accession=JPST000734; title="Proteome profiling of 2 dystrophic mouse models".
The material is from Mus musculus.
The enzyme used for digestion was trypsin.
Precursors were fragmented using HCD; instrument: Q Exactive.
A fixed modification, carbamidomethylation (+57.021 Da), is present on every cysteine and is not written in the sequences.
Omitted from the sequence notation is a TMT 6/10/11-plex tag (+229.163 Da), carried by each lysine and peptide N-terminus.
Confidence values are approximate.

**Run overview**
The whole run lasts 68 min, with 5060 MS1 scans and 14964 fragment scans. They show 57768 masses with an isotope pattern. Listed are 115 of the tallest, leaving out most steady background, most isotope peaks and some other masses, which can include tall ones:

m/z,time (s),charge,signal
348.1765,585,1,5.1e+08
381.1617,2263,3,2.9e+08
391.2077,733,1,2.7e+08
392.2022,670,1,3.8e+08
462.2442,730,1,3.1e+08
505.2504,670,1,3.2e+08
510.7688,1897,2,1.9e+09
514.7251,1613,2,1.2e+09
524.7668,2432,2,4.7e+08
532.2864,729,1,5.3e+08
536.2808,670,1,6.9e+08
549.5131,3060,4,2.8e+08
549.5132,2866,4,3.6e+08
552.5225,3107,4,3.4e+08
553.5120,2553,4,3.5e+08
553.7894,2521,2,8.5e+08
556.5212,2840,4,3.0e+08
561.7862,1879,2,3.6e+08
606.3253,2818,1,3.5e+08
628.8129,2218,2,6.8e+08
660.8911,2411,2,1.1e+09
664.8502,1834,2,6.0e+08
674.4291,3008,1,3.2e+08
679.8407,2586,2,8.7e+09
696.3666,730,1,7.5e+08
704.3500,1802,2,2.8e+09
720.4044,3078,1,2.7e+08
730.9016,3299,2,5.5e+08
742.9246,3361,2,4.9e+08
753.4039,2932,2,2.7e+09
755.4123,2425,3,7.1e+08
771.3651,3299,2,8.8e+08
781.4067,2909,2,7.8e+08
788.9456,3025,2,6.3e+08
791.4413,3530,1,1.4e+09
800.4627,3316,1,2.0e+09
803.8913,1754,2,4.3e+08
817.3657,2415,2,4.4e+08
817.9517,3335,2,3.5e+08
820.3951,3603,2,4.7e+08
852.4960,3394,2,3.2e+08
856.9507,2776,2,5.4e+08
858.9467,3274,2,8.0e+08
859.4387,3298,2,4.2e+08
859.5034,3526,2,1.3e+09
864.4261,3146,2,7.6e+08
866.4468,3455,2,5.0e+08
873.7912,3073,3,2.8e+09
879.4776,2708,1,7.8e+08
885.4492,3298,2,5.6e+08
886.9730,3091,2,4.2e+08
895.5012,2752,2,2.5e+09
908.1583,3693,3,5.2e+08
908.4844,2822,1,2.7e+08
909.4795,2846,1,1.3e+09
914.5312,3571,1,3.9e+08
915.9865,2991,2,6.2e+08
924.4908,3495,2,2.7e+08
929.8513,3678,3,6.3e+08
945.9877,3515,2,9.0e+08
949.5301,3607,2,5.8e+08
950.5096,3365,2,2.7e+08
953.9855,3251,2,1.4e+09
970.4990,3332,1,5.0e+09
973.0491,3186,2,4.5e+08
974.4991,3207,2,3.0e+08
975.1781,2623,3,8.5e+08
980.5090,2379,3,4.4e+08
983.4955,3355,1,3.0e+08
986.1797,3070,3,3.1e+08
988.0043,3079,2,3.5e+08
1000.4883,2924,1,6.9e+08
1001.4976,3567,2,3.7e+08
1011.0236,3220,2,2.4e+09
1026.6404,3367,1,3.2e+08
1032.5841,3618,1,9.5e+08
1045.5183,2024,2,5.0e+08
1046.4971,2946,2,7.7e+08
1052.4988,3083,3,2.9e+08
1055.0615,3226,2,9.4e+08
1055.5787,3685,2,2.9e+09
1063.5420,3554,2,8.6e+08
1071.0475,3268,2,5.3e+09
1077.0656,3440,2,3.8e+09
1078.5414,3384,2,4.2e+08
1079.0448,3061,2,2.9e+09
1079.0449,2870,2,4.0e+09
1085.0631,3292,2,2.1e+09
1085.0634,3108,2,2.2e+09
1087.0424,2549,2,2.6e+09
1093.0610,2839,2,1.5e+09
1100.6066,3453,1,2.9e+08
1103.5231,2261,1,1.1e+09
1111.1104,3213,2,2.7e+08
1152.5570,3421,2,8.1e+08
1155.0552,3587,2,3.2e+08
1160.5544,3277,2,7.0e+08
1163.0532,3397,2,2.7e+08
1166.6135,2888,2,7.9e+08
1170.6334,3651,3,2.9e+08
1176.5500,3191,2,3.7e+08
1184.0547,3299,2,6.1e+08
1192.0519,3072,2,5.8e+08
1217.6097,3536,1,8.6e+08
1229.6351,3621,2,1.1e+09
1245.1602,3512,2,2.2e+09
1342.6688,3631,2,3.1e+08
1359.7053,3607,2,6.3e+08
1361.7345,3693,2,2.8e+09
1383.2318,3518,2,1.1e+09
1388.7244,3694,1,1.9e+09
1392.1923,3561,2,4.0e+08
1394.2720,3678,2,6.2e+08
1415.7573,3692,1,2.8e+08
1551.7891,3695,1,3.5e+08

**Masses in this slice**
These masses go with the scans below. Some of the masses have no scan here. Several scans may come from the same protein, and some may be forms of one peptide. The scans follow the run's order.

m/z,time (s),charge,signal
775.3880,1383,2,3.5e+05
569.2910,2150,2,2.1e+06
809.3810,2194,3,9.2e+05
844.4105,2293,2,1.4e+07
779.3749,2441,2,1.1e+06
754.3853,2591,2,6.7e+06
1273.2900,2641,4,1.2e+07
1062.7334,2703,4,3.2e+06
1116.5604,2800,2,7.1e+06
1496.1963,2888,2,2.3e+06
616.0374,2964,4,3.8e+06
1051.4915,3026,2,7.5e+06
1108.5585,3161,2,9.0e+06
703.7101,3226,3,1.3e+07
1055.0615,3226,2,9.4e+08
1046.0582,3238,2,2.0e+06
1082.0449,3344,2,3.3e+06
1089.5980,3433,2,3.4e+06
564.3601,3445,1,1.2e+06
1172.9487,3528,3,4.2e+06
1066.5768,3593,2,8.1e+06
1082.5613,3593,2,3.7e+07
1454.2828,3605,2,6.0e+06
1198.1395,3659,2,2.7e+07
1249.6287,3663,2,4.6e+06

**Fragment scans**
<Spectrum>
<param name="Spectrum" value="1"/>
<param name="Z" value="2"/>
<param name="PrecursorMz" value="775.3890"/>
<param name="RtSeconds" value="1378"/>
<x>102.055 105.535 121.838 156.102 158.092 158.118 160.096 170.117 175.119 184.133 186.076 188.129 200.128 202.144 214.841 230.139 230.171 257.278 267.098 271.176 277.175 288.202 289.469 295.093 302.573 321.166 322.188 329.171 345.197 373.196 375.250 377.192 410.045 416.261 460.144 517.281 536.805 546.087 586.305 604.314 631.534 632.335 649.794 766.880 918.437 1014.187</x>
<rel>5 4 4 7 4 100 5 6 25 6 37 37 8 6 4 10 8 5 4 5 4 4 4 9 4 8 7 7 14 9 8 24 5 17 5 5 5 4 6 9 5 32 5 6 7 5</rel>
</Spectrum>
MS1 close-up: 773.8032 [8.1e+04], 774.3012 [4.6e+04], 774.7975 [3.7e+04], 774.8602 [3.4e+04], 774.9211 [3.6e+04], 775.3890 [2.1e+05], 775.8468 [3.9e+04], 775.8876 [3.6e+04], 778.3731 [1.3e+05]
Identified fragments: {"y1": 175.119, "y2": 288.202, "y4": 416.261, "y6": 632.335, "b1": 345.197, "b3": 517.281, "b4": 604.314, "b7": 918.437, "y1-17": 158.092, "y2-17": 271.176, "b4-18": 586.305, "imm(E)": 102.055, "tag ion": 230.171}
Potential peptides:
#1 DTASAQDSEGALR | fairly high

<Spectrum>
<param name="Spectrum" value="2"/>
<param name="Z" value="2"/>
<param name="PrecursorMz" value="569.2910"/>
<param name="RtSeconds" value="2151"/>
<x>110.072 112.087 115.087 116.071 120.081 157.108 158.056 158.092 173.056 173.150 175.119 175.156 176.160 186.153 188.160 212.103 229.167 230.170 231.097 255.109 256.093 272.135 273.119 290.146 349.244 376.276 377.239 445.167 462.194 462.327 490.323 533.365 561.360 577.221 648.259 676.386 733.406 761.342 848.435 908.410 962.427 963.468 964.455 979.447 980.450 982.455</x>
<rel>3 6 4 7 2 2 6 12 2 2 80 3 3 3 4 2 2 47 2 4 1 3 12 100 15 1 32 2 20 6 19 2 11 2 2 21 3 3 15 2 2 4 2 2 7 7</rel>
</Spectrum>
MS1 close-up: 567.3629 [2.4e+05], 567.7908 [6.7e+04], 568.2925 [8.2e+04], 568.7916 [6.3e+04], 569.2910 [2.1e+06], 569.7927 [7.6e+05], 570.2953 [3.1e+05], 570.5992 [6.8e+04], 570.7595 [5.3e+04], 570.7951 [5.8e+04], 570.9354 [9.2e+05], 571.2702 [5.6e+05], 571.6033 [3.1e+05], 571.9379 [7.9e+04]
Identified fragments: {"y1": 175.119, "y2": 290.146, "y4": 462.194, "y5": 577.221, "y6": 648.259, "y7": 761.342, "b1": 377.239, "b2": 490.323, "b3": 561.360, "b4": 676.386, "b5": 733.406, "b6": 848.435, "b7": 963.468, "y1-18": 157.108, "y1-17": 158.092, "y2-18": 272.135, "y2-17": 273.119, "y4-17": 445.167, "a1": 349.244, "a2": 462.327, "a3": 533.365, "int. DG": 173.056, "imm(R-17)": 112.087, "imm(F)": 120.081, "tag ion": 230.170}
Potential peptides:
#1 FLADGN(+0.98)DR | high

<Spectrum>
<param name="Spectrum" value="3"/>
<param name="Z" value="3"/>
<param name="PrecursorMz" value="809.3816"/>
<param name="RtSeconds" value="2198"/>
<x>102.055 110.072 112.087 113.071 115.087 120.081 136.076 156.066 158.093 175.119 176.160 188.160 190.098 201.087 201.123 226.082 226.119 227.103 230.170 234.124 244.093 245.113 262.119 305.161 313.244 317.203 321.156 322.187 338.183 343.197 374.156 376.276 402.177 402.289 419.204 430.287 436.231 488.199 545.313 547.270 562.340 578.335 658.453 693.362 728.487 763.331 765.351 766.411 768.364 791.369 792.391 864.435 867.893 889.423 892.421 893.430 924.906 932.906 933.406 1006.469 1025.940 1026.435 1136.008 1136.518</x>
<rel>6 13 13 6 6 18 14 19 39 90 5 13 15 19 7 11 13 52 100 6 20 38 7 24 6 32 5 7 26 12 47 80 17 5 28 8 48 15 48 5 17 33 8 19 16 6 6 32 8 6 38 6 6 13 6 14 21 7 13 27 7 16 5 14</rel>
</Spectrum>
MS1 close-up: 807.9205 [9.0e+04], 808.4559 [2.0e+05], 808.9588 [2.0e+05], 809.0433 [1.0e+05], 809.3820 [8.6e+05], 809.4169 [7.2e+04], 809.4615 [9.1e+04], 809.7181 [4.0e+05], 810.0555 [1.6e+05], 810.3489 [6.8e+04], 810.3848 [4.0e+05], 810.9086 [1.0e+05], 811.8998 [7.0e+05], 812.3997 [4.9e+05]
Identified fragments: {"y1": 376.276, "y3": 578.335, "y4": 693.362, "y7(2+)": 547.270, "b1": 317.203, "b2": 430.287, "b3": 545.313, "b5": 892.421, "b6": 1006.469, "b13(2+)": 924.906, "b15(2+)": 1025.940, "y4-18(2+)": 338.183, "y5-17": 791.369, "y13-17(2+)": 932.906, "a2": 402.289, "a5": 864.435, "imm(E)": 102.055, "imm(R-17)": 112.087, "tag ion": 230.170, "y13-17(2+) 13C": 933.406, "b15(2+) 13C": 1026.435}
Potential peptides:
#1 SLDW(+31.99)ENPTEREDDSDK | fairly high

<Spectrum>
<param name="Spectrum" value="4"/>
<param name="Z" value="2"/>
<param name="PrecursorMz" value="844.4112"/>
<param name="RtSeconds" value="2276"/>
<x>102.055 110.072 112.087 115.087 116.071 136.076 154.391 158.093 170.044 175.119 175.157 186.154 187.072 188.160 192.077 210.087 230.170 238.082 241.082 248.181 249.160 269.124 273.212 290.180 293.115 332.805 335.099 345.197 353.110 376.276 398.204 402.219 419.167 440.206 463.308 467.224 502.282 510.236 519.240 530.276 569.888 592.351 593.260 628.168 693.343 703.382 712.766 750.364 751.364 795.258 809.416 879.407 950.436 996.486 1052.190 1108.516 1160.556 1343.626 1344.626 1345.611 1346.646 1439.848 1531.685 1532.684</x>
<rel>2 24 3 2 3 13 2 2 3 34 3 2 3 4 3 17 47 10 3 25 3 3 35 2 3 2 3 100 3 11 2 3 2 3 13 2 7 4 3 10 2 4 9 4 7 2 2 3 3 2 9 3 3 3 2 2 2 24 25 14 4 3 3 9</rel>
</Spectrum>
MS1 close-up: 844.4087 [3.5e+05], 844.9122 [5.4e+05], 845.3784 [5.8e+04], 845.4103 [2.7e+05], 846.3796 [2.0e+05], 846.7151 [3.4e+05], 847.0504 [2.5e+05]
Identified fragments: {"y1": 175.119, "y3": 467.224, "y7": 809.416, "y12": 1343.626, "b1": 345.197, "b2": 402.219, "b3": 530.276, "b4": 693.343, "b5": 750.364, "b6": 879.407, "b7": 950.436, "b9": 1108.516, "y1-17": 158.093, "a3": 502.282, "imm(E)": 102.055, "imm(R-17)": 112.087, "imm(Y)": 136.076, "tag ion": 230.170, "y12 13C": 1344.626}
Potential peptides:
#1 N(+0.98)GQYGEASALYER | high

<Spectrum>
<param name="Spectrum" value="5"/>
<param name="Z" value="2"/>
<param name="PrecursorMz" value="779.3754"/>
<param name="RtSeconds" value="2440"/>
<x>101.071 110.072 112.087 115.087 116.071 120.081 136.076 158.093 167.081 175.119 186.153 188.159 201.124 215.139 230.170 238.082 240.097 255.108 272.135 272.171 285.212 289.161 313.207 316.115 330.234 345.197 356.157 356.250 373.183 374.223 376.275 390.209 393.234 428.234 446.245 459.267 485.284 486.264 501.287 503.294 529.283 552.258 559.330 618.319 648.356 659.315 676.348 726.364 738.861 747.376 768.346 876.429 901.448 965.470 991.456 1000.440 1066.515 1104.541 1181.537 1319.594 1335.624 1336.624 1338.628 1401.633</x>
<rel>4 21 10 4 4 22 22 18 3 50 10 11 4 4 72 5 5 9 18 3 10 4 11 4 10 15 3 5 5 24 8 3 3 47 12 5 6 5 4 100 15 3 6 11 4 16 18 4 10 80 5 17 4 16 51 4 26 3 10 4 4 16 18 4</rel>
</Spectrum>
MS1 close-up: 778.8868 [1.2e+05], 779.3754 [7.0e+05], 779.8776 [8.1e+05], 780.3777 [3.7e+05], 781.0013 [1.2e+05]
Identified fragments: {"y1": 175.119, "y2": 289.161, "y3": 390.209, "y4": 503.294, "y5": 618.319, "y8": 965.470, "y9": 1066.515, "y10": 1181.537, "y1-17": 158.093, "y2-17": 272.135, "y3-17": 373.183, "y4-18": 485.284, "y4-17": 486.264, "b2-64": 428.234, "b3-64": 529.283, "b4-64": 676.348, "b6-64": 876.429, "b7-64": 991.456, "b8-64": 1104.541, "precursor-64(2+)": 747.376, "int. LT": 215.139, "int. AED": 316.115, "imm(R-17)": 112.087, "imm(F)": 120.081, "tag ion": 230.170}
Potential peptides:
#1 M(+15.99)DTFAEDLTNR | high

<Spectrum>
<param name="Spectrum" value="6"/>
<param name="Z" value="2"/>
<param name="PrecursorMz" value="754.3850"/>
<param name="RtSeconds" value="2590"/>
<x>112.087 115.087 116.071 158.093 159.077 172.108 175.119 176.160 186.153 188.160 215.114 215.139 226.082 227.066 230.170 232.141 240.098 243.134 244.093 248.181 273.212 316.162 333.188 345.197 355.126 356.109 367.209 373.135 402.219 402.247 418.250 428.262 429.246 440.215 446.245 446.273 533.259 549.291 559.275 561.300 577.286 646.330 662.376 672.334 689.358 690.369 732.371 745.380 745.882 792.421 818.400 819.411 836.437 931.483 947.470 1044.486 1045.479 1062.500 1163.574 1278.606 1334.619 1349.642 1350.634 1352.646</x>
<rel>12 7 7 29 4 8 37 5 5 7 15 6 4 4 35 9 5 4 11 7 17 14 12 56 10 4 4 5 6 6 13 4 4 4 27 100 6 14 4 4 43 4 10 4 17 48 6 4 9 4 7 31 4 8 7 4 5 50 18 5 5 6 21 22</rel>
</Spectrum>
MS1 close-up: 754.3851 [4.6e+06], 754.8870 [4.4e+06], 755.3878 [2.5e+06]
Identified fragments: {"y1": 175.119, "y2": 232.141, "y3": 333.188, "y4": 446.273, "y5": 561.300, "y6": 689.358, "y7": 818.400, "y8": 931.483, "y10": 1163.574, "b1": 345.197, "b2": 446.245, "b3": 577.286, "b4": 690.369, "b5": 819.411, "b6": 947.470, "b7": 1062.500, "y1-17": 158.093, "y2-17": 215.114, "y3-17": 316.162, "y4-18": 428.262, "y4-17": 429.246, "y6-17": 672.334, "b3-18": 559.275, "b7-18": 1044.486, "b7-17": 1045.479, "a2": 418.250, "a3": 549.291, "a4": 662.376, "precursor-18(2+)": 745.380, "int. TG": 159.077, "int. IT": 215.139, "int. LE": 243.134, "int. QD": 244.093, "int. EQD-18": 355.126, "int. EQD": 373.135, "imm(R-17)": 112.087, "tag ion": 230.170}
Potential peptides:
#1 DTMLEQDITGR | high

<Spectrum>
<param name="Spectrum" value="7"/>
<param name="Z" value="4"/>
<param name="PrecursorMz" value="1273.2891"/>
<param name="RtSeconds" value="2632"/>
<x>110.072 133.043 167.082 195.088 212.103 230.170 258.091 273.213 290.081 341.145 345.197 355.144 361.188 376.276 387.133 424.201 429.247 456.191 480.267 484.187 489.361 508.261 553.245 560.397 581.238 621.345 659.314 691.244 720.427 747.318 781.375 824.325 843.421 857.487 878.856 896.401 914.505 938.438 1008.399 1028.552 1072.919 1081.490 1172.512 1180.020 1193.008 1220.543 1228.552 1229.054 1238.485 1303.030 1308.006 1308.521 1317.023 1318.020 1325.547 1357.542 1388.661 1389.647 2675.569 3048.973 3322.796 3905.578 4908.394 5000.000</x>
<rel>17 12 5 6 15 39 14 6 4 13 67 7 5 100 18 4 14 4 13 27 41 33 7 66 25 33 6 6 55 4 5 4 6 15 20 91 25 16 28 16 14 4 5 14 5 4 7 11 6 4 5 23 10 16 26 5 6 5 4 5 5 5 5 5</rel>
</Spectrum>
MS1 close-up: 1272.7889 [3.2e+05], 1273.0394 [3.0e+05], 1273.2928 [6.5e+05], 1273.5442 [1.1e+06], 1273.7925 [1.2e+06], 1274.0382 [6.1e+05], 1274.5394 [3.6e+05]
Identified fragments: {"y1": 376.276, "y2": 489.361, "y3": 560.397, "y4": 720.427, "y5": 857.487, "y5(2+)": 429.247, "y6": 914.505, "y7": 1028.552, "y9(2+)": 659.314, "y10": 1388.661, "y14(2+)": 938.438, "y18(2+)": 1180.020, "y19(2+)": 1228.552, "b1": 345.197, "b2": 508.261, "b3": 621.345, "b4": 781.375, "b5": 896.401, "b7": 1081.490, "b9": 1325.547, "b12(2+)": 878.856, "b15(2+)": 1008.399, "b16(2+)": 1072.919, "b21(2+)": 1317.023, "b9-17": 1308.521, "b21-18(2+)": 1308.006, "a2": 480.267, "int. GH": 195.088, "int. PN": 212.103, "int. PC": 258.091, "int. CE": 290.081, "int. EPN": 341.145, "int. PPC": 355.144, "int. PCE": 387.133, "int. PPCE": 484.187, "int. PPPCE": 581.238, "imm(H)": 110.072, "imm(C(cam))": 133.043, "tag ion": 230.170, "y19(2+) 13C": 1229.054}
Potential peptides:
#1 DYLCDGQEDCRDGSDELGCASPPPCEPNEFACENGHCALK selected as M+2 | high

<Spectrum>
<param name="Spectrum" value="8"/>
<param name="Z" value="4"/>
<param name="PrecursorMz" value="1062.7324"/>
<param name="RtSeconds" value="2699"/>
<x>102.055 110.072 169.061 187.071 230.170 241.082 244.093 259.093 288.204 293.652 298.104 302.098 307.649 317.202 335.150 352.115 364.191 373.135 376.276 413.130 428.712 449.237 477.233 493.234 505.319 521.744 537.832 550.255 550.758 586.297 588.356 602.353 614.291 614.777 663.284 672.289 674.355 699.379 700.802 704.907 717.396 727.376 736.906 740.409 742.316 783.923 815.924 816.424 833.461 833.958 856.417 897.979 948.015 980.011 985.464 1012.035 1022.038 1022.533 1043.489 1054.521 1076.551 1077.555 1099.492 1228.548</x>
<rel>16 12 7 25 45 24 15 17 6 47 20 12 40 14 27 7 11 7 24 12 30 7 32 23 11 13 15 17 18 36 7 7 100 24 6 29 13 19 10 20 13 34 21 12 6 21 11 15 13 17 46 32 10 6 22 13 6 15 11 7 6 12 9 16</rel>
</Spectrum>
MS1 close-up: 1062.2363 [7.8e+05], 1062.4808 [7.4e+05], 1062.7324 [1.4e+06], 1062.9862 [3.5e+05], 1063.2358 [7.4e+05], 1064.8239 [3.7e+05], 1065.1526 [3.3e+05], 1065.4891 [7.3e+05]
Identified fragments: {"y1": 376.276, "y2": 505.319, "y9(2+)": 815.924, "b1": 317.202, "b2": 477.233, "b3": 614.291, "b3(2+)": 307.649, "b4": 727.376, "b4(2+)": 364.191, "b5": 856.417, "b5(2+)": 428.712, "b6": 985.464, "b6(2+)": 493.234, "b7(2+)": 521.744, "b8(2+)": 550.255, "b9": 1228.548, "b9(2+)": 614.777, "b10(2+)": 672.289, "b11(2+)": 700.802, "y3-64": 588.356, "y4-64": 717.396, "y9-64(2+)": 783.923, "b10-18(2+)": 663.284, "a2": 449.237, "a3": 586.297, "a4": 699.379, "int. EG-18": 169.061, "int. EG": 187.071, "int. EE-18": 241.082, "int. EGG": 244.093, "int. EE": 259.093, "int. GEN(+0.98)": 302.098, "int. EEGG": 373.135, "imm(E)": 102.055, "imm(H)": 110.072, "tag ion": 230.170, "b8(2+) 13C": 550.758, "y9(2+) 13C": 816.424}
Potential peptides:
#1 SCHLEEGGEN(+0.98)GEEGGEEEEVEVSFEEKEM(+15.99)EK selected as M+2 | fairly high

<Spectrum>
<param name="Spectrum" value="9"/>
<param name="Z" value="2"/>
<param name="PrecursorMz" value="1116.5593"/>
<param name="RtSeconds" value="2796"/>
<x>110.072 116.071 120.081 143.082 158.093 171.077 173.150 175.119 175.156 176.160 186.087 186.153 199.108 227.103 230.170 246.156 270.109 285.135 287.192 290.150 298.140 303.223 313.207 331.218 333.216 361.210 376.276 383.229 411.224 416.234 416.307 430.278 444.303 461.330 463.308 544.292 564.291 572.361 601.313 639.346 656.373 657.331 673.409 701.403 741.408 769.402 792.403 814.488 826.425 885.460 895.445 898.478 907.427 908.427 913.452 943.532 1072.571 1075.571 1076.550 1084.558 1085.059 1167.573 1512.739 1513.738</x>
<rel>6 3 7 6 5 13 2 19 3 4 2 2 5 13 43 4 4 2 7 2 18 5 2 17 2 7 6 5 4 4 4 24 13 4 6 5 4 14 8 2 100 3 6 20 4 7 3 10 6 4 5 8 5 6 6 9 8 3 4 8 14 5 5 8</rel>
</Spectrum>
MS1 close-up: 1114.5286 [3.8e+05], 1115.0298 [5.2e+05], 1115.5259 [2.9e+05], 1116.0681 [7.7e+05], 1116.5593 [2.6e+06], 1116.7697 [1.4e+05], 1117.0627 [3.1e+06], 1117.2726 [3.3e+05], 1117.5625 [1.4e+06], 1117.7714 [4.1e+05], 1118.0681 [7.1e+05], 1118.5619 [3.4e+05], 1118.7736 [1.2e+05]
Identified fragments: {"y1": 175.119, "y2": 246.156, "y4": 430.278, "y6": 656.373, "b1": 331.218, "b2": 444.303, "b3": 572.361, "b4": 701.403, "b5": 814.488, "b6": 943.532, "b7": 1072.571, "y1-17": 158.093, "y6-17": 639.346, "b11-64": 1512.739, "a1": 303.223, "a2": 416.307, "a4": 673.409, "precursor-64(2+)": 1084.558, "int. PE-28": 199.108, "int. PE": 227.103, "int. PEA": 298.140, "int. PEAI": 411.224, "tag ion": 230.170, "precursor-64(2+) 13C": 1085.059, "b11-64 13C": 1513.738}
Potential peptides:
#1 TLQELEEM(+15.99)QNDPEAIAR | high

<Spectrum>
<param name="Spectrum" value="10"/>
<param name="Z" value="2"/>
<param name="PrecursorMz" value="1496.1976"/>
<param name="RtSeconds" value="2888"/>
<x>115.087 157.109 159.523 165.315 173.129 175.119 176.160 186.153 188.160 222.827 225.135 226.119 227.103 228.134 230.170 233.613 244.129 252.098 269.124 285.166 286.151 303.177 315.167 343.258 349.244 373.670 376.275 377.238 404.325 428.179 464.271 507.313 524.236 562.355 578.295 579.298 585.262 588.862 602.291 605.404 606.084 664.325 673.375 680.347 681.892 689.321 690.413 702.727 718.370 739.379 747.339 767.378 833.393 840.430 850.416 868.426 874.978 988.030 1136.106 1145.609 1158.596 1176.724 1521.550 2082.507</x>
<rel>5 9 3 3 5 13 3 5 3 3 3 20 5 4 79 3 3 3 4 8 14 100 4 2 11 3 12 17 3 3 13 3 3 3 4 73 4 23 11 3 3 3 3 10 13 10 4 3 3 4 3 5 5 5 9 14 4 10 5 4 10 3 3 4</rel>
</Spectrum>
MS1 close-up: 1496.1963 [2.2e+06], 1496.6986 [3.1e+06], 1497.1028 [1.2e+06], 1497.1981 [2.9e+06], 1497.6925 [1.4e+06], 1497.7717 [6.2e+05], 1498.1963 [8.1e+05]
Identified fragments: {"y1": 175.119, "y2": 303.177, "y5": 602.291, "y6": 689.321, "b1": 377.238, "b2": 464.271, "b3": 579.298, "b4": 680.347, "b5": 767.378, "b6": 868.426, "y1-18": 157.109, "y2-18": 285.166, "y2-17": 286.151, "y5-17": 585.262, "b6-18": 850.416, "a1": 349.244, "a5": 739.379, "a6": 840.430, "int. PQ": 226.119, "int. PSDQ": 428.179, "tag ion": 230.170}
Potential peptides:
#1 FSDTSTPQNTGYLCEASTLSPSDQR | fairly high

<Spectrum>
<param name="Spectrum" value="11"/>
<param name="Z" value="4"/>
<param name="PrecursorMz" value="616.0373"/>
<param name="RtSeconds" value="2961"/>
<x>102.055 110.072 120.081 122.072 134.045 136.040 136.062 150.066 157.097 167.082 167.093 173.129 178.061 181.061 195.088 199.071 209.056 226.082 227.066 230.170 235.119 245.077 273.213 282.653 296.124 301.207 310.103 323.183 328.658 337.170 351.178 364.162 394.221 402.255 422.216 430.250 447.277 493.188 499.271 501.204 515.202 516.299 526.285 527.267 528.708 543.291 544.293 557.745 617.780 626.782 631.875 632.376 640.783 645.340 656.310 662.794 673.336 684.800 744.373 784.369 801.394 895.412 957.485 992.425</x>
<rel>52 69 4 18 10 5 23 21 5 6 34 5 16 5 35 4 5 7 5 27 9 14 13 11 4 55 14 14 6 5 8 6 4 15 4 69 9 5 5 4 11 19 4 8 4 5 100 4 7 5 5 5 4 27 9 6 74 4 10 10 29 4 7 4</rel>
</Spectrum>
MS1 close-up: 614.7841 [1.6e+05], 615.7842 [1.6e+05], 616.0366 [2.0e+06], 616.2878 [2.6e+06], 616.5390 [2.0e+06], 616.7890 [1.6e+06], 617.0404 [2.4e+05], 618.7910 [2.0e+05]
Identified fragments: -
Potential peptides: no reliable match

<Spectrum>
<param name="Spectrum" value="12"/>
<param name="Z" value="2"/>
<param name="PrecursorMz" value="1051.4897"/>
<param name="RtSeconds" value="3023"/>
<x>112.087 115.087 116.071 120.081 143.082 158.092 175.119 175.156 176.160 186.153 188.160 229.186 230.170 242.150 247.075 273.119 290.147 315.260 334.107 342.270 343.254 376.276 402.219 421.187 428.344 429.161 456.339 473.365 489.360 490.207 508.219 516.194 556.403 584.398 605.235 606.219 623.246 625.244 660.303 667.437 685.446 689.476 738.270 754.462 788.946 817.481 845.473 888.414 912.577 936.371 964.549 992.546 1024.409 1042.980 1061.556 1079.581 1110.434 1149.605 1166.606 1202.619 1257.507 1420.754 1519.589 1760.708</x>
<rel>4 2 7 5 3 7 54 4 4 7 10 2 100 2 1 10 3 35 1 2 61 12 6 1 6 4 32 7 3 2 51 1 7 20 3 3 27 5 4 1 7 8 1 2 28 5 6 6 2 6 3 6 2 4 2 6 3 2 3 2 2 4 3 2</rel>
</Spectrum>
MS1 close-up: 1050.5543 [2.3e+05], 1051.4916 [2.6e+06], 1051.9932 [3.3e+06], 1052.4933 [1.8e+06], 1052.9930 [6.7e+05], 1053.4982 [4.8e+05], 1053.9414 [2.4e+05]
Identified fragments: {"y1": 175.119, "y2": 290.147, "y3": 421.187, "y4": 508.219, "y5": 623.246, "y6": 738.270, "y8": 936.371, "y10": 1110.434, "y11": 1257.507, "b1": 343.254, "b2": 456.339, "b3": 584.398, "b4": 685.446, "b5": 845.473, "b6": 992.546, "b7": 1079.581, "b8": 1166.606, "y1-17": 158.092, "y2-17": 273.119, "y4-18": 490.207, "y5-18": 605.235, "y5-17": 606.219, "b4-18": 667.437, "a1": 315.260, "a2": 428.344, "a3": 556.403, "a5": 817.481, "a6": 964.549, "precursor-17(2+)": 1042.980, "int. LQ": 242.150, "int. MD": 247.075, "int. DSM": 334.107, "int. PTDD": 429.161, "int. PTDDS": 516.194, "imm(R-17)": 112.087, "imm(F)": 120.081, "tag ion": 230.170}
Potential peptides:
#1 LLQTCFSSPTDDSMDR | high

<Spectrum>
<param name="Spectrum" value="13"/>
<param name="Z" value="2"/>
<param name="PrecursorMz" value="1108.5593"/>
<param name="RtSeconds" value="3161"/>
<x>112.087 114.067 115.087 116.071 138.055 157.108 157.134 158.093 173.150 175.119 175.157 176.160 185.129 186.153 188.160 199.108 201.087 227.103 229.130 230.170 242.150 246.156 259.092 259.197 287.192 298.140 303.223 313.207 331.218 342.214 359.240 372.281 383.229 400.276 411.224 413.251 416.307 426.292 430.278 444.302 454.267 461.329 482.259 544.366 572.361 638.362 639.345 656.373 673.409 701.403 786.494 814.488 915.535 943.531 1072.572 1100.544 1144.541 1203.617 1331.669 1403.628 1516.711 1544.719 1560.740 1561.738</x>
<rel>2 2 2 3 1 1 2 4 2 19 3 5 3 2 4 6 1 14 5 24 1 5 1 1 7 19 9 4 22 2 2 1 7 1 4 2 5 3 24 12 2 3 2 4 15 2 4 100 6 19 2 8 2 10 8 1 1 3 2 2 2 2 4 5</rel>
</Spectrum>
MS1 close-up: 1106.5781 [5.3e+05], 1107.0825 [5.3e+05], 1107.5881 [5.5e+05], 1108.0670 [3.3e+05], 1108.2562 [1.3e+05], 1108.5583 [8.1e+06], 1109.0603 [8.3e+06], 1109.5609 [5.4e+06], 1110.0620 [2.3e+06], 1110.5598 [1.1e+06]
Compared with scan 9, the neutral mass is about 16.00 Da lighter. Shared peaks include scan 9's b4, b5, b6, b7, y1, y2, y4 and y6.
Identified fragments: {"y1": 175.119, "y2": 246.156, "y3": 359.240, "y4": 430.278, "y6": 656.373, "y10": 1144.541, "b1": 331.218, "b2": 444.302, "b3": 572.361, "b4": 701.403, "b5": 814.488, "b6": 943.531, "b7": 1072.572, "b8": 1203.617, "b9": 1331.669, "b11": 1560.740, "y1-18": 157.108, "y1-17": 158.093, "y2-17": 229.130, "y3-17": 342.214, "y4-17": 413.251, "y6-18": 638.362, "y6-17": 639.345, "b2-18": 426.292, "a1": 303.223, "a2": 416.307, "a3": 544.366, "a4": 673.409, "a5": 786.494, "a6": 915.535, "int. AI-28": 157.134, "int. AI": 185.129, "int. PE-28": 199.108, "int. EA": 201.087, "int. PE": 227.103, "int. LQ": 242.150, "int. EE": 259.092, "int. PEA": 298.140, "int. PEAI": 411.224, "int. PEAIA": 482.259, "imm(R-17)": 112.087, "tag ion": 230.170, "b11 13C": 1561.738}
Potential peptides:
#1 TLQELEEMQNDPEAIAR | high

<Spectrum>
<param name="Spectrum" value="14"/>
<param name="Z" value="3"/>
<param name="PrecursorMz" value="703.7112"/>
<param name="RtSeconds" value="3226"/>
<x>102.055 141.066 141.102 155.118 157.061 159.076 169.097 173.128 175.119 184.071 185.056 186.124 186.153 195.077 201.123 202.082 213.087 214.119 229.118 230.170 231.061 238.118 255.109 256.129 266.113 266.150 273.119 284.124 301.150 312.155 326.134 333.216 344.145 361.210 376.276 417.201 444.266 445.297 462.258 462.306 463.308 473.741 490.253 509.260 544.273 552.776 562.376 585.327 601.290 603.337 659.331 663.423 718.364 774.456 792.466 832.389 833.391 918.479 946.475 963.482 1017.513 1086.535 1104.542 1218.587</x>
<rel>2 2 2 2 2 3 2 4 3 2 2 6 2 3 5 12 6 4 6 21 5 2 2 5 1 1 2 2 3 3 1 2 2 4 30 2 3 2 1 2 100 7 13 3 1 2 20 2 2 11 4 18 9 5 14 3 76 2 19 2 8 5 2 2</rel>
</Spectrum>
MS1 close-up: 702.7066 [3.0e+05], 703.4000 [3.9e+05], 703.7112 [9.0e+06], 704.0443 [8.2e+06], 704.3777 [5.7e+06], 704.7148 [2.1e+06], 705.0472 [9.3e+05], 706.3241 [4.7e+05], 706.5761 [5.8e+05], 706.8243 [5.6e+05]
Identified fragments: {"y1": 376.276, "y2": 463.308, "y3": 562.376, "y4": 663.423, "y5": 792.466, "b1": 361.210, "b2": 490.253, "b3": 603.337, "b4": 718.364, "b5": 833.391, "b6": 946.475, "b7": 1017.513, "b8": 1104.542, "b9": 1218.587, "y2-18": 445.297, "y5-18": 774.456, "b3-18": 585.327, "b8-18": 1086.535, "a1": 333.216, "a2": 462.258, "a6": 918.479, "int. AS-18": 141.066, "int. AS": 159.076, "int. TV-28": 173.128, "int. SN-18": 184.071, "int. NV-28": 186.124, "int. TV": 201.123, "int. SN": 202.082, "int. NV": 214.119, "int. ID": 229.118, "int. DD": 231.061, "int. ASN-18": 255.109, "int. ASN": 273.119, "int. SNV": 301.150, "int. IDD": 344.145, "imm(E)": 102.055, "tag ion": 230.170}
Potential peptides:
#1 MEIDDLASNVETVSK | high

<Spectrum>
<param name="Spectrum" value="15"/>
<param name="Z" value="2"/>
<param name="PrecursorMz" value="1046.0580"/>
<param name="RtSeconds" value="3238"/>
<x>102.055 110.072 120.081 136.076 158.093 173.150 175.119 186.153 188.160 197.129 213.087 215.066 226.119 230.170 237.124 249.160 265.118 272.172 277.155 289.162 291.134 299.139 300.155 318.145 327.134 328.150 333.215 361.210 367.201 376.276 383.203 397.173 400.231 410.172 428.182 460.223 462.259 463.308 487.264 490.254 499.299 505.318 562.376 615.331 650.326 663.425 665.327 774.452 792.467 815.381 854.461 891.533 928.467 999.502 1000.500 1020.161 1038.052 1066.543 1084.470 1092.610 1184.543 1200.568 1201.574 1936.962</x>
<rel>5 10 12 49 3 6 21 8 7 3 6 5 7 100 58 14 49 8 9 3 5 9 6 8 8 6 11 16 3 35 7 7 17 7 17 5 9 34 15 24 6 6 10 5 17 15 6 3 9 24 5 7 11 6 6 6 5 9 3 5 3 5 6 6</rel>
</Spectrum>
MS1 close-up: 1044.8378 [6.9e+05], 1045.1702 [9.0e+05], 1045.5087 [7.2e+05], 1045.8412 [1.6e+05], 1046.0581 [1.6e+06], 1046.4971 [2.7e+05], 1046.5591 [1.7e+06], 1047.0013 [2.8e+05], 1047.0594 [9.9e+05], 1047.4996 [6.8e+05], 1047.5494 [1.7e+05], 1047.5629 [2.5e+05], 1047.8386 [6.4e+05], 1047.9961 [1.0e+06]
Identified fragments: {"y1": 376.276, "y2": 463.308, "y3": 562.376, "y4": 663.425, "y5": 792.467, "y6": 891.533, "y8": 1092.610, "b1": 361.210, "b2": 490.254, "b5": 815.381, "b6": 928.467, "b7": 999.502, "b9": 1200.568, "y5-18": 774.452, "a1": 333.215, "a2": 462.259, "int. DLA": 300.155, "int. D(-18.01)DLA": 397.173, "imm(E)": 102.055, "tag ion": 230.170, "b7 13C": 1000.500, "b9 13C": 1201.574}
Potential peptides:
#1 MEID(-18.01)DLASNVETVSK | low
#2 MEIDD(-18.01)LASNVETVSK | low

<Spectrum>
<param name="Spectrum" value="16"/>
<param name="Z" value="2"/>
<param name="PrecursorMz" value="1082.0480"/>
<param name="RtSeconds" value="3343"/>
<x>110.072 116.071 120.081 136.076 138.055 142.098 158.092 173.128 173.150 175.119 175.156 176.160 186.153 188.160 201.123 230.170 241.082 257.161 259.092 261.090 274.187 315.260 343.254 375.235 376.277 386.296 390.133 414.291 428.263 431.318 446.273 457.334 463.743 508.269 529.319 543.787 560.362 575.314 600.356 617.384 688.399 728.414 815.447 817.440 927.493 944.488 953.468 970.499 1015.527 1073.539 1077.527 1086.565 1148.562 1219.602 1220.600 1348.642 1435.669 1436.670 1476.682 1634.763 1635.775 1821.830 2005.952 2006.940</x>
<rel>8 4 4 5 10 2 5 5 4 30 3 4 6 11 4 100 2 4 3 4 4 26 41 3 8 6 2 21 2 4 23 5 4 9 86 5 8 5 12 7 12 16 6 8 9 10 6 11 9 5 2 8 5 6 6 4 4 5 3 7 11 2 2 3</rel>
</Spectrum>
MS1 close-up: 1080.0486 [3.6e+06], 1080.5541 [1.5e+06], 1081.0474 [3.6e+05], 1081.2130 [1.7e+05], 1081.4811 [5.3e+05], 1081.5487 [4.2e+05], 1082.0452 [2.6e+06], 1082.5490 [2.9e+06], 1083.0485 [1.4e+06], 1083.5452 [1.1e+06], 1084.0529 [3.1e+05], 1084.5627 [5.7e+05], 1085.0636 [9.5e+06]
Identified fragments: {"y1": 175.119, "y2": 274.187, "y3": 375.235, "y4": 446.273, "y5": 575.314, "y6": 688.399, "y7": 817.440, "y9": 1077.527, "y10": 1148.562, "y11": 1219.602, "y12": 1348.642, "y13": 1435.669, "y15": 1634.763, "b1": 343.254, "b2": 414.291, "b3": 529.319, "b4": 600.356, "b5": 728.414, "b6": 815.447, "b7": 944.488, "b8": 1015.527, "b9": 1086.565, "y1-17": 158.092, "y2-17": 257.161, "y4-18": 428.263, "a1": 315.260, "a2": 386.296, "precursor-17(2+)": 1073.539, "int. TV-28": 173.128, "int. TV": 201.123, "int. EE-18": 241.082, "int. EE": 259.092, "int. ME": 261.090, "int. MEE": 390.133, "tag ion": 230.170, "y11 13C": 1220.600, "y13 13C": 1436.670, "y15 13C": 1635.775}
Potential peptides:
#1 LADAQSEAAMEEIEATVR | high

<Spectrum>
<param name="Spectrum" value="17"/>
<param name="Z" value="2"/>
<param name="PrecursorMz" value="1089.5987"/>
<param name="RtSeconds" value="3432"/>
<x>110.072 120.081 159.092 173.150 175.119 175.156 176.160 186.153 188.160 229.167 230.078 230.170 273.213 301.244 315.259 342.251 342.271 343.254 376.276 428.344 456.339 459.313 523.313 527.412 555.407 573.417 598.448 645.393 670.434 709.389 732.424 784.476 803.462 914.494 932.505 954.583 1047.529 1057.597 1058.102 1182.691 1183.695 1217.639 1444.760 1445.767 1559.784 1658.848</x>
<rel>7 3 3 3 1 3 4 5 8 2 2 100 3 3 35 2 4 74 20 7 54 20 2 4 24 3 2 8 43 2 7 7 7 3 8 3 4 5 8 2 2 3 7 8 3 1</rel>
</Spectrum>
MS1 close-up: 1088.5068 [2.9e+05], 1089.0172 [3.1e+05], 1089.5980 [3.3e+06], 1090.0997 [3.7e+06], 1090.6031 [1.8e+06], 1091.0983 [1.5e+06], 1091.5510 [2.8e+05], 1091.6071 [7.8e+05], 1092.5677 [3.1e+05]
Identified fragments: {"y1": 376.276, "y2": 523.313, "y3": 709.389, "b1": 343.254, "b2": 456.339, "b3": 555.407, "b4": 670.434, "b5": 784.476, "b7": 954.583, "b9": 1182.691, "y2-64": 459.313, "y3-64": 645.393, "y4-64": 732.424, "y5-64": 803.462, "y6-64": 932.505, "y7-64": 1047.529, "y9-64": 1217.639, "y11-64": 1444.760, "y12-64": 1559.784, "a1": 315.259, "a2": 428.344, "a3": 527.412, "precursor-64(2+)": 1057.597, "int. N(+0.98)N": 230.078, "imm(W)": 159.092, "tag ion": 230.170, "precursor-64(2+) 13C": 1058.102, "b9 13C": 1183.695, "y11-64 13C": 1445.767}
Potential peptides:
#1 IIVN(+0.98)NLGIDEASWM(+15.99)K | high

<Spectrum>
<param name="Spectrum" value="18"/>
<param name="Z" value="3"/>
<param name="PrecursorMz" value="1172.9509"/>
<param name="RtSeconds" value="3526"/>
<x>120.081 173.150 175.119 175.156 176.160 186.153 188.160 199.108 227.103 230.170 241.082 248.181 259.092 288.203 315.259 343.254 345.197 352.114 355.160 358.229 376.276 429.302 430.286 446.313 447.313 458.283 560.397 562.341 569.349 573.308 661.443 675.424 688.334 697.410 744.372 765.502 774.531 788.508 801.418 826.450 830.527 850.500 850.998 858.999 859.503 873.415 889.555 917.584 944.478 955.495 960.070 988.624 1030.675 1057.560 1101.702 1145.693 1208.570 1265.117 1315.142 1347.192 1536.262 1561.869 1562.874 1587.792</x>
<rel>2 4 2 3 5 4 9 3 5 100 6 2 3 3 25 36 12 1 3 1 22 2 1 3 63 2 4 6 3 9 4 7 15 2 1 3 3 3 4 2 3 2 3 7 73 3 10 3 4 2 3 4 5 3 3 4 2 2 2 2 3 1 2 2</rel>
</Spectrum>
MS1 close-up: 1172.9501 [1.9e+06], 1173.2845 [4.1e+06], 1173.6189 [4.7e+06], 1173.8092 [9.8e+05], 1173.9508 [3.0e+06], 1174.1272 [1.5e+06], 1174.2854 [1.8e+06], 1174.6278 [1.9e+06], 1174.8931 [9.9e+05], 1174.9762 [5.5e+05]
Identified fragments: {"y1": 376.276, "y2": 447.313, "y3": 562.341, "y4": 675.424, "y5": 788.508, "y6": 889.555, "y7": 988.624, "y8": 1101.702, "y10(2+)": 765.502, "y23(2+)": 1587.792, "b1": 343.254, "b3": 569.349, "b4": 697.410, "b5": 826.450, "b6": 955.495, "b16(2+)": 1208.570, "b17(2+)": 1265.117, "y2-18": 429.302, "y2-17": 430.286, "a1": 315.259, "int. PEQ": 355.160, "tag ion": 230.170}
Potential peptides:
#1 LPEQEEEEEEEEEEKALVTLLDAK | high

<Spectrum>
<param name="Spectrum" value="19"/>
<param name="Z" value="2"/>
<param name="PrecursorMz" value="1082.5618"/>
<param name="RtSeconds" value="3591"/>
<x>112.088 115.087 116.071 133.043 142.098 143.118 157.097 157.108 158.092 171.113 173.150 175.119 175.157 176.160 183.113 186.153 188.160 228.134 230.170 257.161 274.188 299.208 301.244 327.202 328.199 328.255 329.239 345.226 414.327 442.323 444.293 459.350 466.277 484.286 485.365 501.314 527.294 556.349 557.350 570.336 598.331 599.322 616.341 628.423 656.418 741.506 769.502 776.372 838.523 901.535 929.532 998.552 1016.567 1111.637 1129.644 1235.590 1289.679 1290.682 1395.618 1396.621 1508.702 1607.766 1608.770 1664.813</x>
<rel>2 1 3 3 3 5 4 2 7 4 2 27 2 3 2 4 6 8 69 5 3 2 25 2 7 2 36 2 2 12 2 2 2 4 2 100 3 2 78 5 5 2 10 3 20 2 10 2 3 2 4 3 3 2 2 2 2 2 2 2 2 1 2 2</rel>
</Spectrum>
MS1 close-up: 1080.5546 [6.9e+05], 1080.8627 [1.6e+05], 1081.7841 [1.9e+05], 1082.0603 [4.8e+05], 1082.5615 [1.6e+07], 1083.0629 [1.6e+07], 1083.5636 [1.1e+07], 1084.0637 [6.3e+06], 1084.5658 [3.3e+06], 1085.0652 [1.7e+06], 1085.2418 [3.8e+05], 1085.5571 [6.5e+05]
Identified fragments: {"y1": 175.119, "y2": 274.188, "y3": 345.226, "y4": 444.293, "y5": 501.314, "y6": 616.341, "y7": 776.372, "y11": 1235.590, "y12": 1395.618, "y13": 1508.702, "y14": 1607.766, "b1": 329.239, "b2": 442.323, "b3": 557.350, "b4": 656.418, "b5": 769.502, "b6": 929.532, "b7": 1016.567, "b8": 1129.644, "b9": 1289.679, "y1-18": 157.108, "y1-17": 158.092, "y2-17": 257.161, "y3-17": 328.199, "y5-17": 484.286, "b7-18": 998.552, "b8-18": 1111.637, "a1": 301.244, "a2": 414.327, "a4": 628.423, "a5": 741.506, "a6": 901.535, "int. VA-28": 143.118, "int. GV": 157.097, "int. VA": 171.113, "int. GVA": 228.134, "int. GVAV": 327.202, "imm(R-17)": 112.088, "imm(C(cam))": 133.043, "tag ion": 230.170, "b9 13C": 1290.682, "y12 13C": 1396.621, "y14 13C": 1608.770}
Potential peptides:
#1 VLDVLCSLCVCN(+0.98)GVAVR | high

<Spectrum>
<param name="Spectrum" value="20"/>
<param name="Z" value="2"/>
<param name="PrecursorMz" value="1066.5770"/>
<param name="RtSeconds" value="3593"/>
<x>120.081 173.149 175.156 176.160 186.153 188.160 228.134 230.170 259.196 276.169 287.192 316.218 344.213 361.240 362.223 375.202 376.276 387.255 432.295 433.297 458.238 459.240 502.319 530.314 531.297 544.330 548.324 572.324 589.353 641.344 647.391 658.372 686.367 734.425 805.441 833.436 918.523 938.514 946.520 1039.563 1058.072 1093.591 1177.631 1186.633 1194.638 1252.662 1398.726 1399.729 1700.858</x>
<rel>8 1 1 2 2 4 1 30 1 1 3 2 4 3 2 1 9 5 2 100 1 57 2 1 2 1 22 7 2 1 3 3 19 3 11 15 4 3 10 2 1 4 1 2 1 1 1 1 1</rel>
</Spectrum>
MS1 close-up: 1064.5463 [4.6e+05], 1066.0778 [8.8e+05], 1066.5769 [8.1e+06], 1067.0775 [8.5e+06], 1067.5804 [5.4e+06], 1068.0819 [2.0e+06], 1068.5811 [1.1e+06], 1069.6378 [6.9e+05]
Identified fragments: {"y1": 376.276, "y2": 433.297, "y3": 548.324, "y4": 647.391, "y5": 734.425, "y7": 938.514, "y8": 1039.563, "y9": 1186.633, "b1": 287.192, "b2": 344.213, "b3": 459.240, "b4": 572.324, "b5": 686.367, "b6": 833.436, "b7": 946.520, "b8": 1093.591, "b9": 1194.638, "b11": 1398.726, "y3-18": 530.314, "y3-17": 531.297, "a1": 259.196, "a2": 316.218, "a4": 544.330, "a5": 658.372, "a6": 805.441, "a7": 918.523, "precursor-17(2+)": 1058.072, "int. IN": 228.134, "int. INF": 375.202, "imm(F)": 120.081, "tag ion": 230.170, "b11 13C": 1399.729}
Potential peptides:
#1 GGDINFLFTGFSVN(+0.98)GK | high

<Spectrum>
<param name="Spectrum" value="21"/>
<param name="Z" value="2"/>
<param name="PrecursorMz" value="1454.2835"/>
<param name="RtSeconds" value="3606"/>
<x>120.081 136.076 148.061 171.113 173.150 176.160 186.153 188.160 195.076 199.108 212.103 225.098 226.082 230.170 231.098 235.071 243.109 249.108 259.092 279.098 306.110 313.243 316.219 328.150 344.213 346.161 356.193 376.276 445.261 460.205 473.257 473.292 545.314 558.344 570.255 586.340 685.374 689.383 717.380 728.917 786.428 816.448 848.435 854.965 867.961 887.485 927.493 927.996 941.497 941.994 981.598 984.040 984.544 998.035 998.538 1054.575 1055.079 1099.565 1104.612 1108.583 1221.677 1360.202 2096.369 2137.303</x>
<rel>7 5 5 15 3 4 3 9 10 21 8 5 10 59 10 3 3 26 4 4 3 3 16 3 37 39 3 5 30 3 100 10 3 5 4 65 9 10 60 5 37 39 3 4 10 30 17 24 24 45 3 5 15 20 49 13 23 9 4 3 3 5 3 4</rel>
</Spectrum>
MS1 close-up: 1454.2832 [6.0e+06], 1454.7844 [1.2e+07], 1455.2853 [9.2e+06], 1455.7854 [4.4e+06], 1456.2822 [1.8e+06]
Identified fragments: {"y1": 148.061, "y2": 249.108, "y3": 346.161, "y4": 460.205, "b1": 344.213, "b2": 473.257, "b3": 586.340, "b4": 717.380, "b5": 816.448, "b6": 887.485, "b7": 984.544, "b8": 1099.565, "b10(2+)": 786.428, "b11(2+)": 867.961, "b12(2+)": 941.497, "b13(2+)": 998.035, "b14(2+)": 1054.575, "y2-18": 231.098, "y3-18": 328.150, "y5-18": 570.255, "a1": 316.219, "a2": 445.261, "a3": 558.344, "a4": 689.383, "int. VA": 171.113, "int. PT": 199.108, "int. NP": 212.103, "int. QN": 243.109, "int. DY": 279.098, "int. IQN": 356.193, "int. DK": 473.292, "int. PDKD": 685.374, "int. PDKDY": 848.435, "imm(F)": 120.081, "imm(Y)": 136.076, "tag ion": 230.170, "b12(2+) 13C": 941.994, "b14(2+) 13C": 1055.079}
Potential peptides:
#1 NEIMVAPDKDYFLIVIQNPTE | high

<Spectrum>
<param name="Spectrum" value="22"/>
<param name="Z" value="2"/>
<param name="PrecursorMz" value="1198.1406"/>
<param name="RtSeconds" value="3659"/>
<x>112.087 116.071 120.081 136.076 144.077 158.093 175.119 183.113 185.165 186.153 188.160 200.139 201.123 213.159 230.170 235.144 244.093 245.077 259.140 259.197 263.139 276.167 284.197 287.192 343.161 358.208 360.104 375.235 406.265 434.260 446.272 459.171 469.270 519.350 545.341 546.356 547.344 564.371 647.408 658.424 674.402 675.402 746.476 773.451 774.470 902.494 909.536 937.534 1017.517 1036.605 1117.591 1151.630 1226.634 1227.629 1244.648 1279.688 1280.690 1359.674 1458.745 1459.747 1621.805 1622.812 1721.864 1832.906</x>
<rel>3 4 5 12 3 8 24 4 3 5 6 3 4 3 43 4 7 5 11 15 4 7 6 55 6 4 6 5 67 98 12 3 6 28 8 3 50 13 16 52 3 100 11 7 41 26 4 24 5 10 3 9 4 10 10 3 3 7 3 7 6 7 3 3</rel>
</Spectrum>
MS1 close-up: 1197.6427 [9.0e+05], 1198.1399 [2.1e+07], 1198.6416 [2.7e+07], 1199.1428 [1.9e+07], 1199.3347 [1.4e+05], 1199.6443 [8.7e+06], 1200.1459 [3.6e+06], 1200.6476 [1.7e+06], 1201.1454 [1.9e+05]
Identified fragments: {"y1": 175.119, "y2": 276.167, "y3": 375.235, "y4": 446.272, "y5": 545.341, "y6": 658.424, "y7": 773.451, "y8": 902.494, "y9": 1017.517, "y11": 1244.648, "y12": 1359.674, "y13": 1458.745, "y14": 1621.805, "b1": 287.192, "b2": 434.260, "b3": 547.344, "b4": 675.402, "b5": 774.470, "b6": 937.534, "b7": 1036.605, "b8": 1151.630, "b9": 1279.688, "b12": 1622.812, "y1-17": 158.093, "y2-17": 259.140, "y3-17": 358.208, "y11-18": 1226.634, "y11-17": 1227.629, "a1": 259.197, "a2": 406.265, "a3": 519.350, "a4": 647.408, "a5": 746.476, "a6": 909.536, "int. VT-18": 183.113, "int. IV-28": 185.165, "int. VT": 201.123, "int. IV": 213.159, "int. VY-28": 235.144, "int. DQ": 244.093, "int. DE": 245.077, "int. VY": 263.139, "int. IVA": 284.197, "int. VDQ": 343.161, "int. DED": 360.104, "int. VDED": 459.171, "imm(R-17)": 112.087, "imm(F)": 120.081, "imm(Y)": 136.076, "tag ion": 230.170, "b9 13C": 1280.690}
Potential peptides:
#1 GFIQVYVDQVDEDIVAVTR | high

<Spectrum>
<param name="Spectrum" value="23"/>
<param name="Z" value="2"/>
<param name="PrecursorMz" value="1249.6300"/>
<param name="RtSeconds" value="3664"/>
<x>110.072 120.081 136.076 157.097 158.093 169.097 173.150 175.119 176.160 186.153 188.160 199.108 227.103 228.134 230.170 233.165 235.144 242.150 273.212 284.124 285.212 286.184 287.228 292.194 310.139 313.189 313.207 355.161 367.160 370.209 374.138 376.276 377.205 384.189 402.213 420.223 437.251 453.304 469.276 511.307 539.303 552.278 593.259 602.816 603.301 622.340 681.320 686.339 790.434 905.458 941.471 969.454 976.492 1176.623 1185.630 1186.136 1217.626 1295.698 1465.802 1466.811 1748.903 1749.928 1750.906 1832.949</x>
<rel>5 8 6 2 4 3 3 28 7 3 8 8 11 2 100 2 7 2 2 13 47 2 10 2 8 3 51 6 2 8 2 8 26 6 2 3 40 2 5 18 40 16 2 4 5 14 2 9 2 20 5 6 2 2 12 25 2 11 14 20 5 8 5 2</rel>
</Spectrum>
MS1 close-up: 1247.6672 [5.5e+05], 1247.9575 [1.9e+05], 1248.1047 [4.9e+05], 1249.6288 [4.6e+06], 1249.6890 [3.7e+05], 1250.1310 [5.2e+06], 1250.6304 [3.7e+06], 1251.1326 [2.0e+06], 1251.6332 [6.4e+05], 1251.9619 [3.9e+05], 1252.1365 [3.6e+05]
Identified fragments: {"y1": 175.119, "y3": 437.251, "y4": 552.278, "y5": 681.320, "y7": 941.471, "y11": 1295.698, "y13": 1465.802, "b1": 377.205, "b3": 603.301, "y1-17": 158.093, "y3-17": 420.223, "b3-64": 539.303, "b4-64": 686.339, "b7-64": 969.454, "precursor-64(2+)": 1217.626, "int. AVG": 228.134, "int. GAL": 242.150, "int. PAD": 284.124, "int. PADA": 355.161, "int. PEM(+15.99)": 374.138, "imm(F)": 120.081, "imm(Y)": 136.076, "tag ion": 230.170, "y13 13C": 1466.811}
Potential peptides:
#1 M(+15.99)PEM(+15.99)PADAVGALLFLEDYVR | high

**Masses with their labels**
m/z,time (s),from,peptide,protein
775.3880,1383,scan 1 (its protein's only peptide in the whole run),DTASAQDSEGALR,Kmt2d (rests on one peptide)
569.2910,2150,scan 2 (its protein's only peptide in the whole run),FLADGN(+0.98)DR,Unc45b (rests on one peptide)
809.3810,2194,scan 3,SLDW(+31.99)ENPTEREDDSDK,Agl
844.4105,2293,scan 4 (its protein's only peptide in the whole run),N(+0.98)GQYGEASALYER,Tomm34 (rests on one peptide)
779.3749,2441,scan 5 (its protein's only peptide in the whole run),M(+15.99)DTFAEDLTNR,Washc4 (rests on one peptide)
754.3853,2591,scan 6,DTMLEQDITGR,Dst
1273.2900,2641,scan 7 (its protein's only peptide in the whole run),DYLCDGQEDCRDGSDELGCASPPPCEPNEFACENGHCALK selected as M+2,Hspg2 (rests on one peptide)
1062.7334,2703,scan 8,SCHLEEGGEN(+0.98)GEEGGEEEEVEVSFEEKEM(+15.99)EK selected as M+2,Ryr1
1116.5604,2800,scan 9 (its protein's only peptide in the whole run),TLQELEEM(+15.99)QNDPEAIAR,Vps37c (rests on one peptide)
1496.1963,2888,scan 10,FSDTSTPQNTGYLCEASTLSPSDQR,Dst
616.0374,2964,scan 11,unknown,-
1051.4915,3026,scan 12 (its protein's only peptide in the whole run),LLQTCFSSPTDDSMDR,Hspbp1 (rests on one peptide)
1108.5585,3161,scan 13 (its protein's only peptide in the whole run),TLQELEEMQNDPEAIAR,Vps37c (rests on one peptide)
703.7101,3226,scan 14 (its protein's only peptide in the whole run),MEIDDLASNVETVSK,Myh2 (rests on one peptide)
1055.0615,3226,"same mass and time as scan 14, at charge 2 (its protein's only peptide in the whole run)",MEIDDLASNVETVSK,Myh2 (rests on one peptide)
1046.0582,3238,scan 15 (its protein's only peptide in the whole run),MEID(-18.01)DLASNVETVSK (site uncertain),Myh2 (rests on one peptide)
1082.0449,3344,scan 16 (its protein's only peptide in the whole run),LADAQSEAAMEEIEATVR,Hscb (rests on one peptide)
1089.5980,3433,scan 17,IIVN(+0.98)NLGIDEASWM(+15.99)K,Ryr1
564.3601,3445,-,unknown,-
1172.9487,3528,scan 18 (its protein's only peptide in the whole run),LPEQEEEEEEEEEEKALVTLLDAK,Ppm1f (rests on one peptide)
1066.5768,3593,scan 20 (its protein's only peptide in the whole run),GGDINFLFTGFSVN(+0.98)GK,Nomo1 (rests on one peptide)
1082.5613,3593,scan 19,VLDVLCSLCVCN(+0.98)GVAVR,Ryr1
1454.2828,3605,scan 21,NEIMVAPDKDYFLIVIQNPTE,Dynlrb1
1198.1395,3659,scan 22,GFIQVYVDQVDEDIVAVTR,Agl
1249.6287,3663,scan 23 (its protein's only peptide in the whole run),M(+15.99)PEM(+15.99)PADAVGALLFLEDYVR,Washc5 (rests on one peptide)

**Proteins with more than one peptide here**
- Scans 3 and 22: 2 peptides of Glycogen debranching enzyme (Agl, F8VPN4). These scans cover residues 64-79 and 716-734 of its 1532 residues.
- Scans 6 and 10: 2 peptides of Dystonin (Dst, Q91ZU6). These scans cover residues 2222-2246 and 4131-4141 of its 7393 residues.
- Scans 8, 17 and 19: 3 peptides of Ryanodine receptor 1 (Ryr1, E9PZQ0). These scans cover residues 600-616, 3323-3337 and 3733-3763 of its 5035 residues.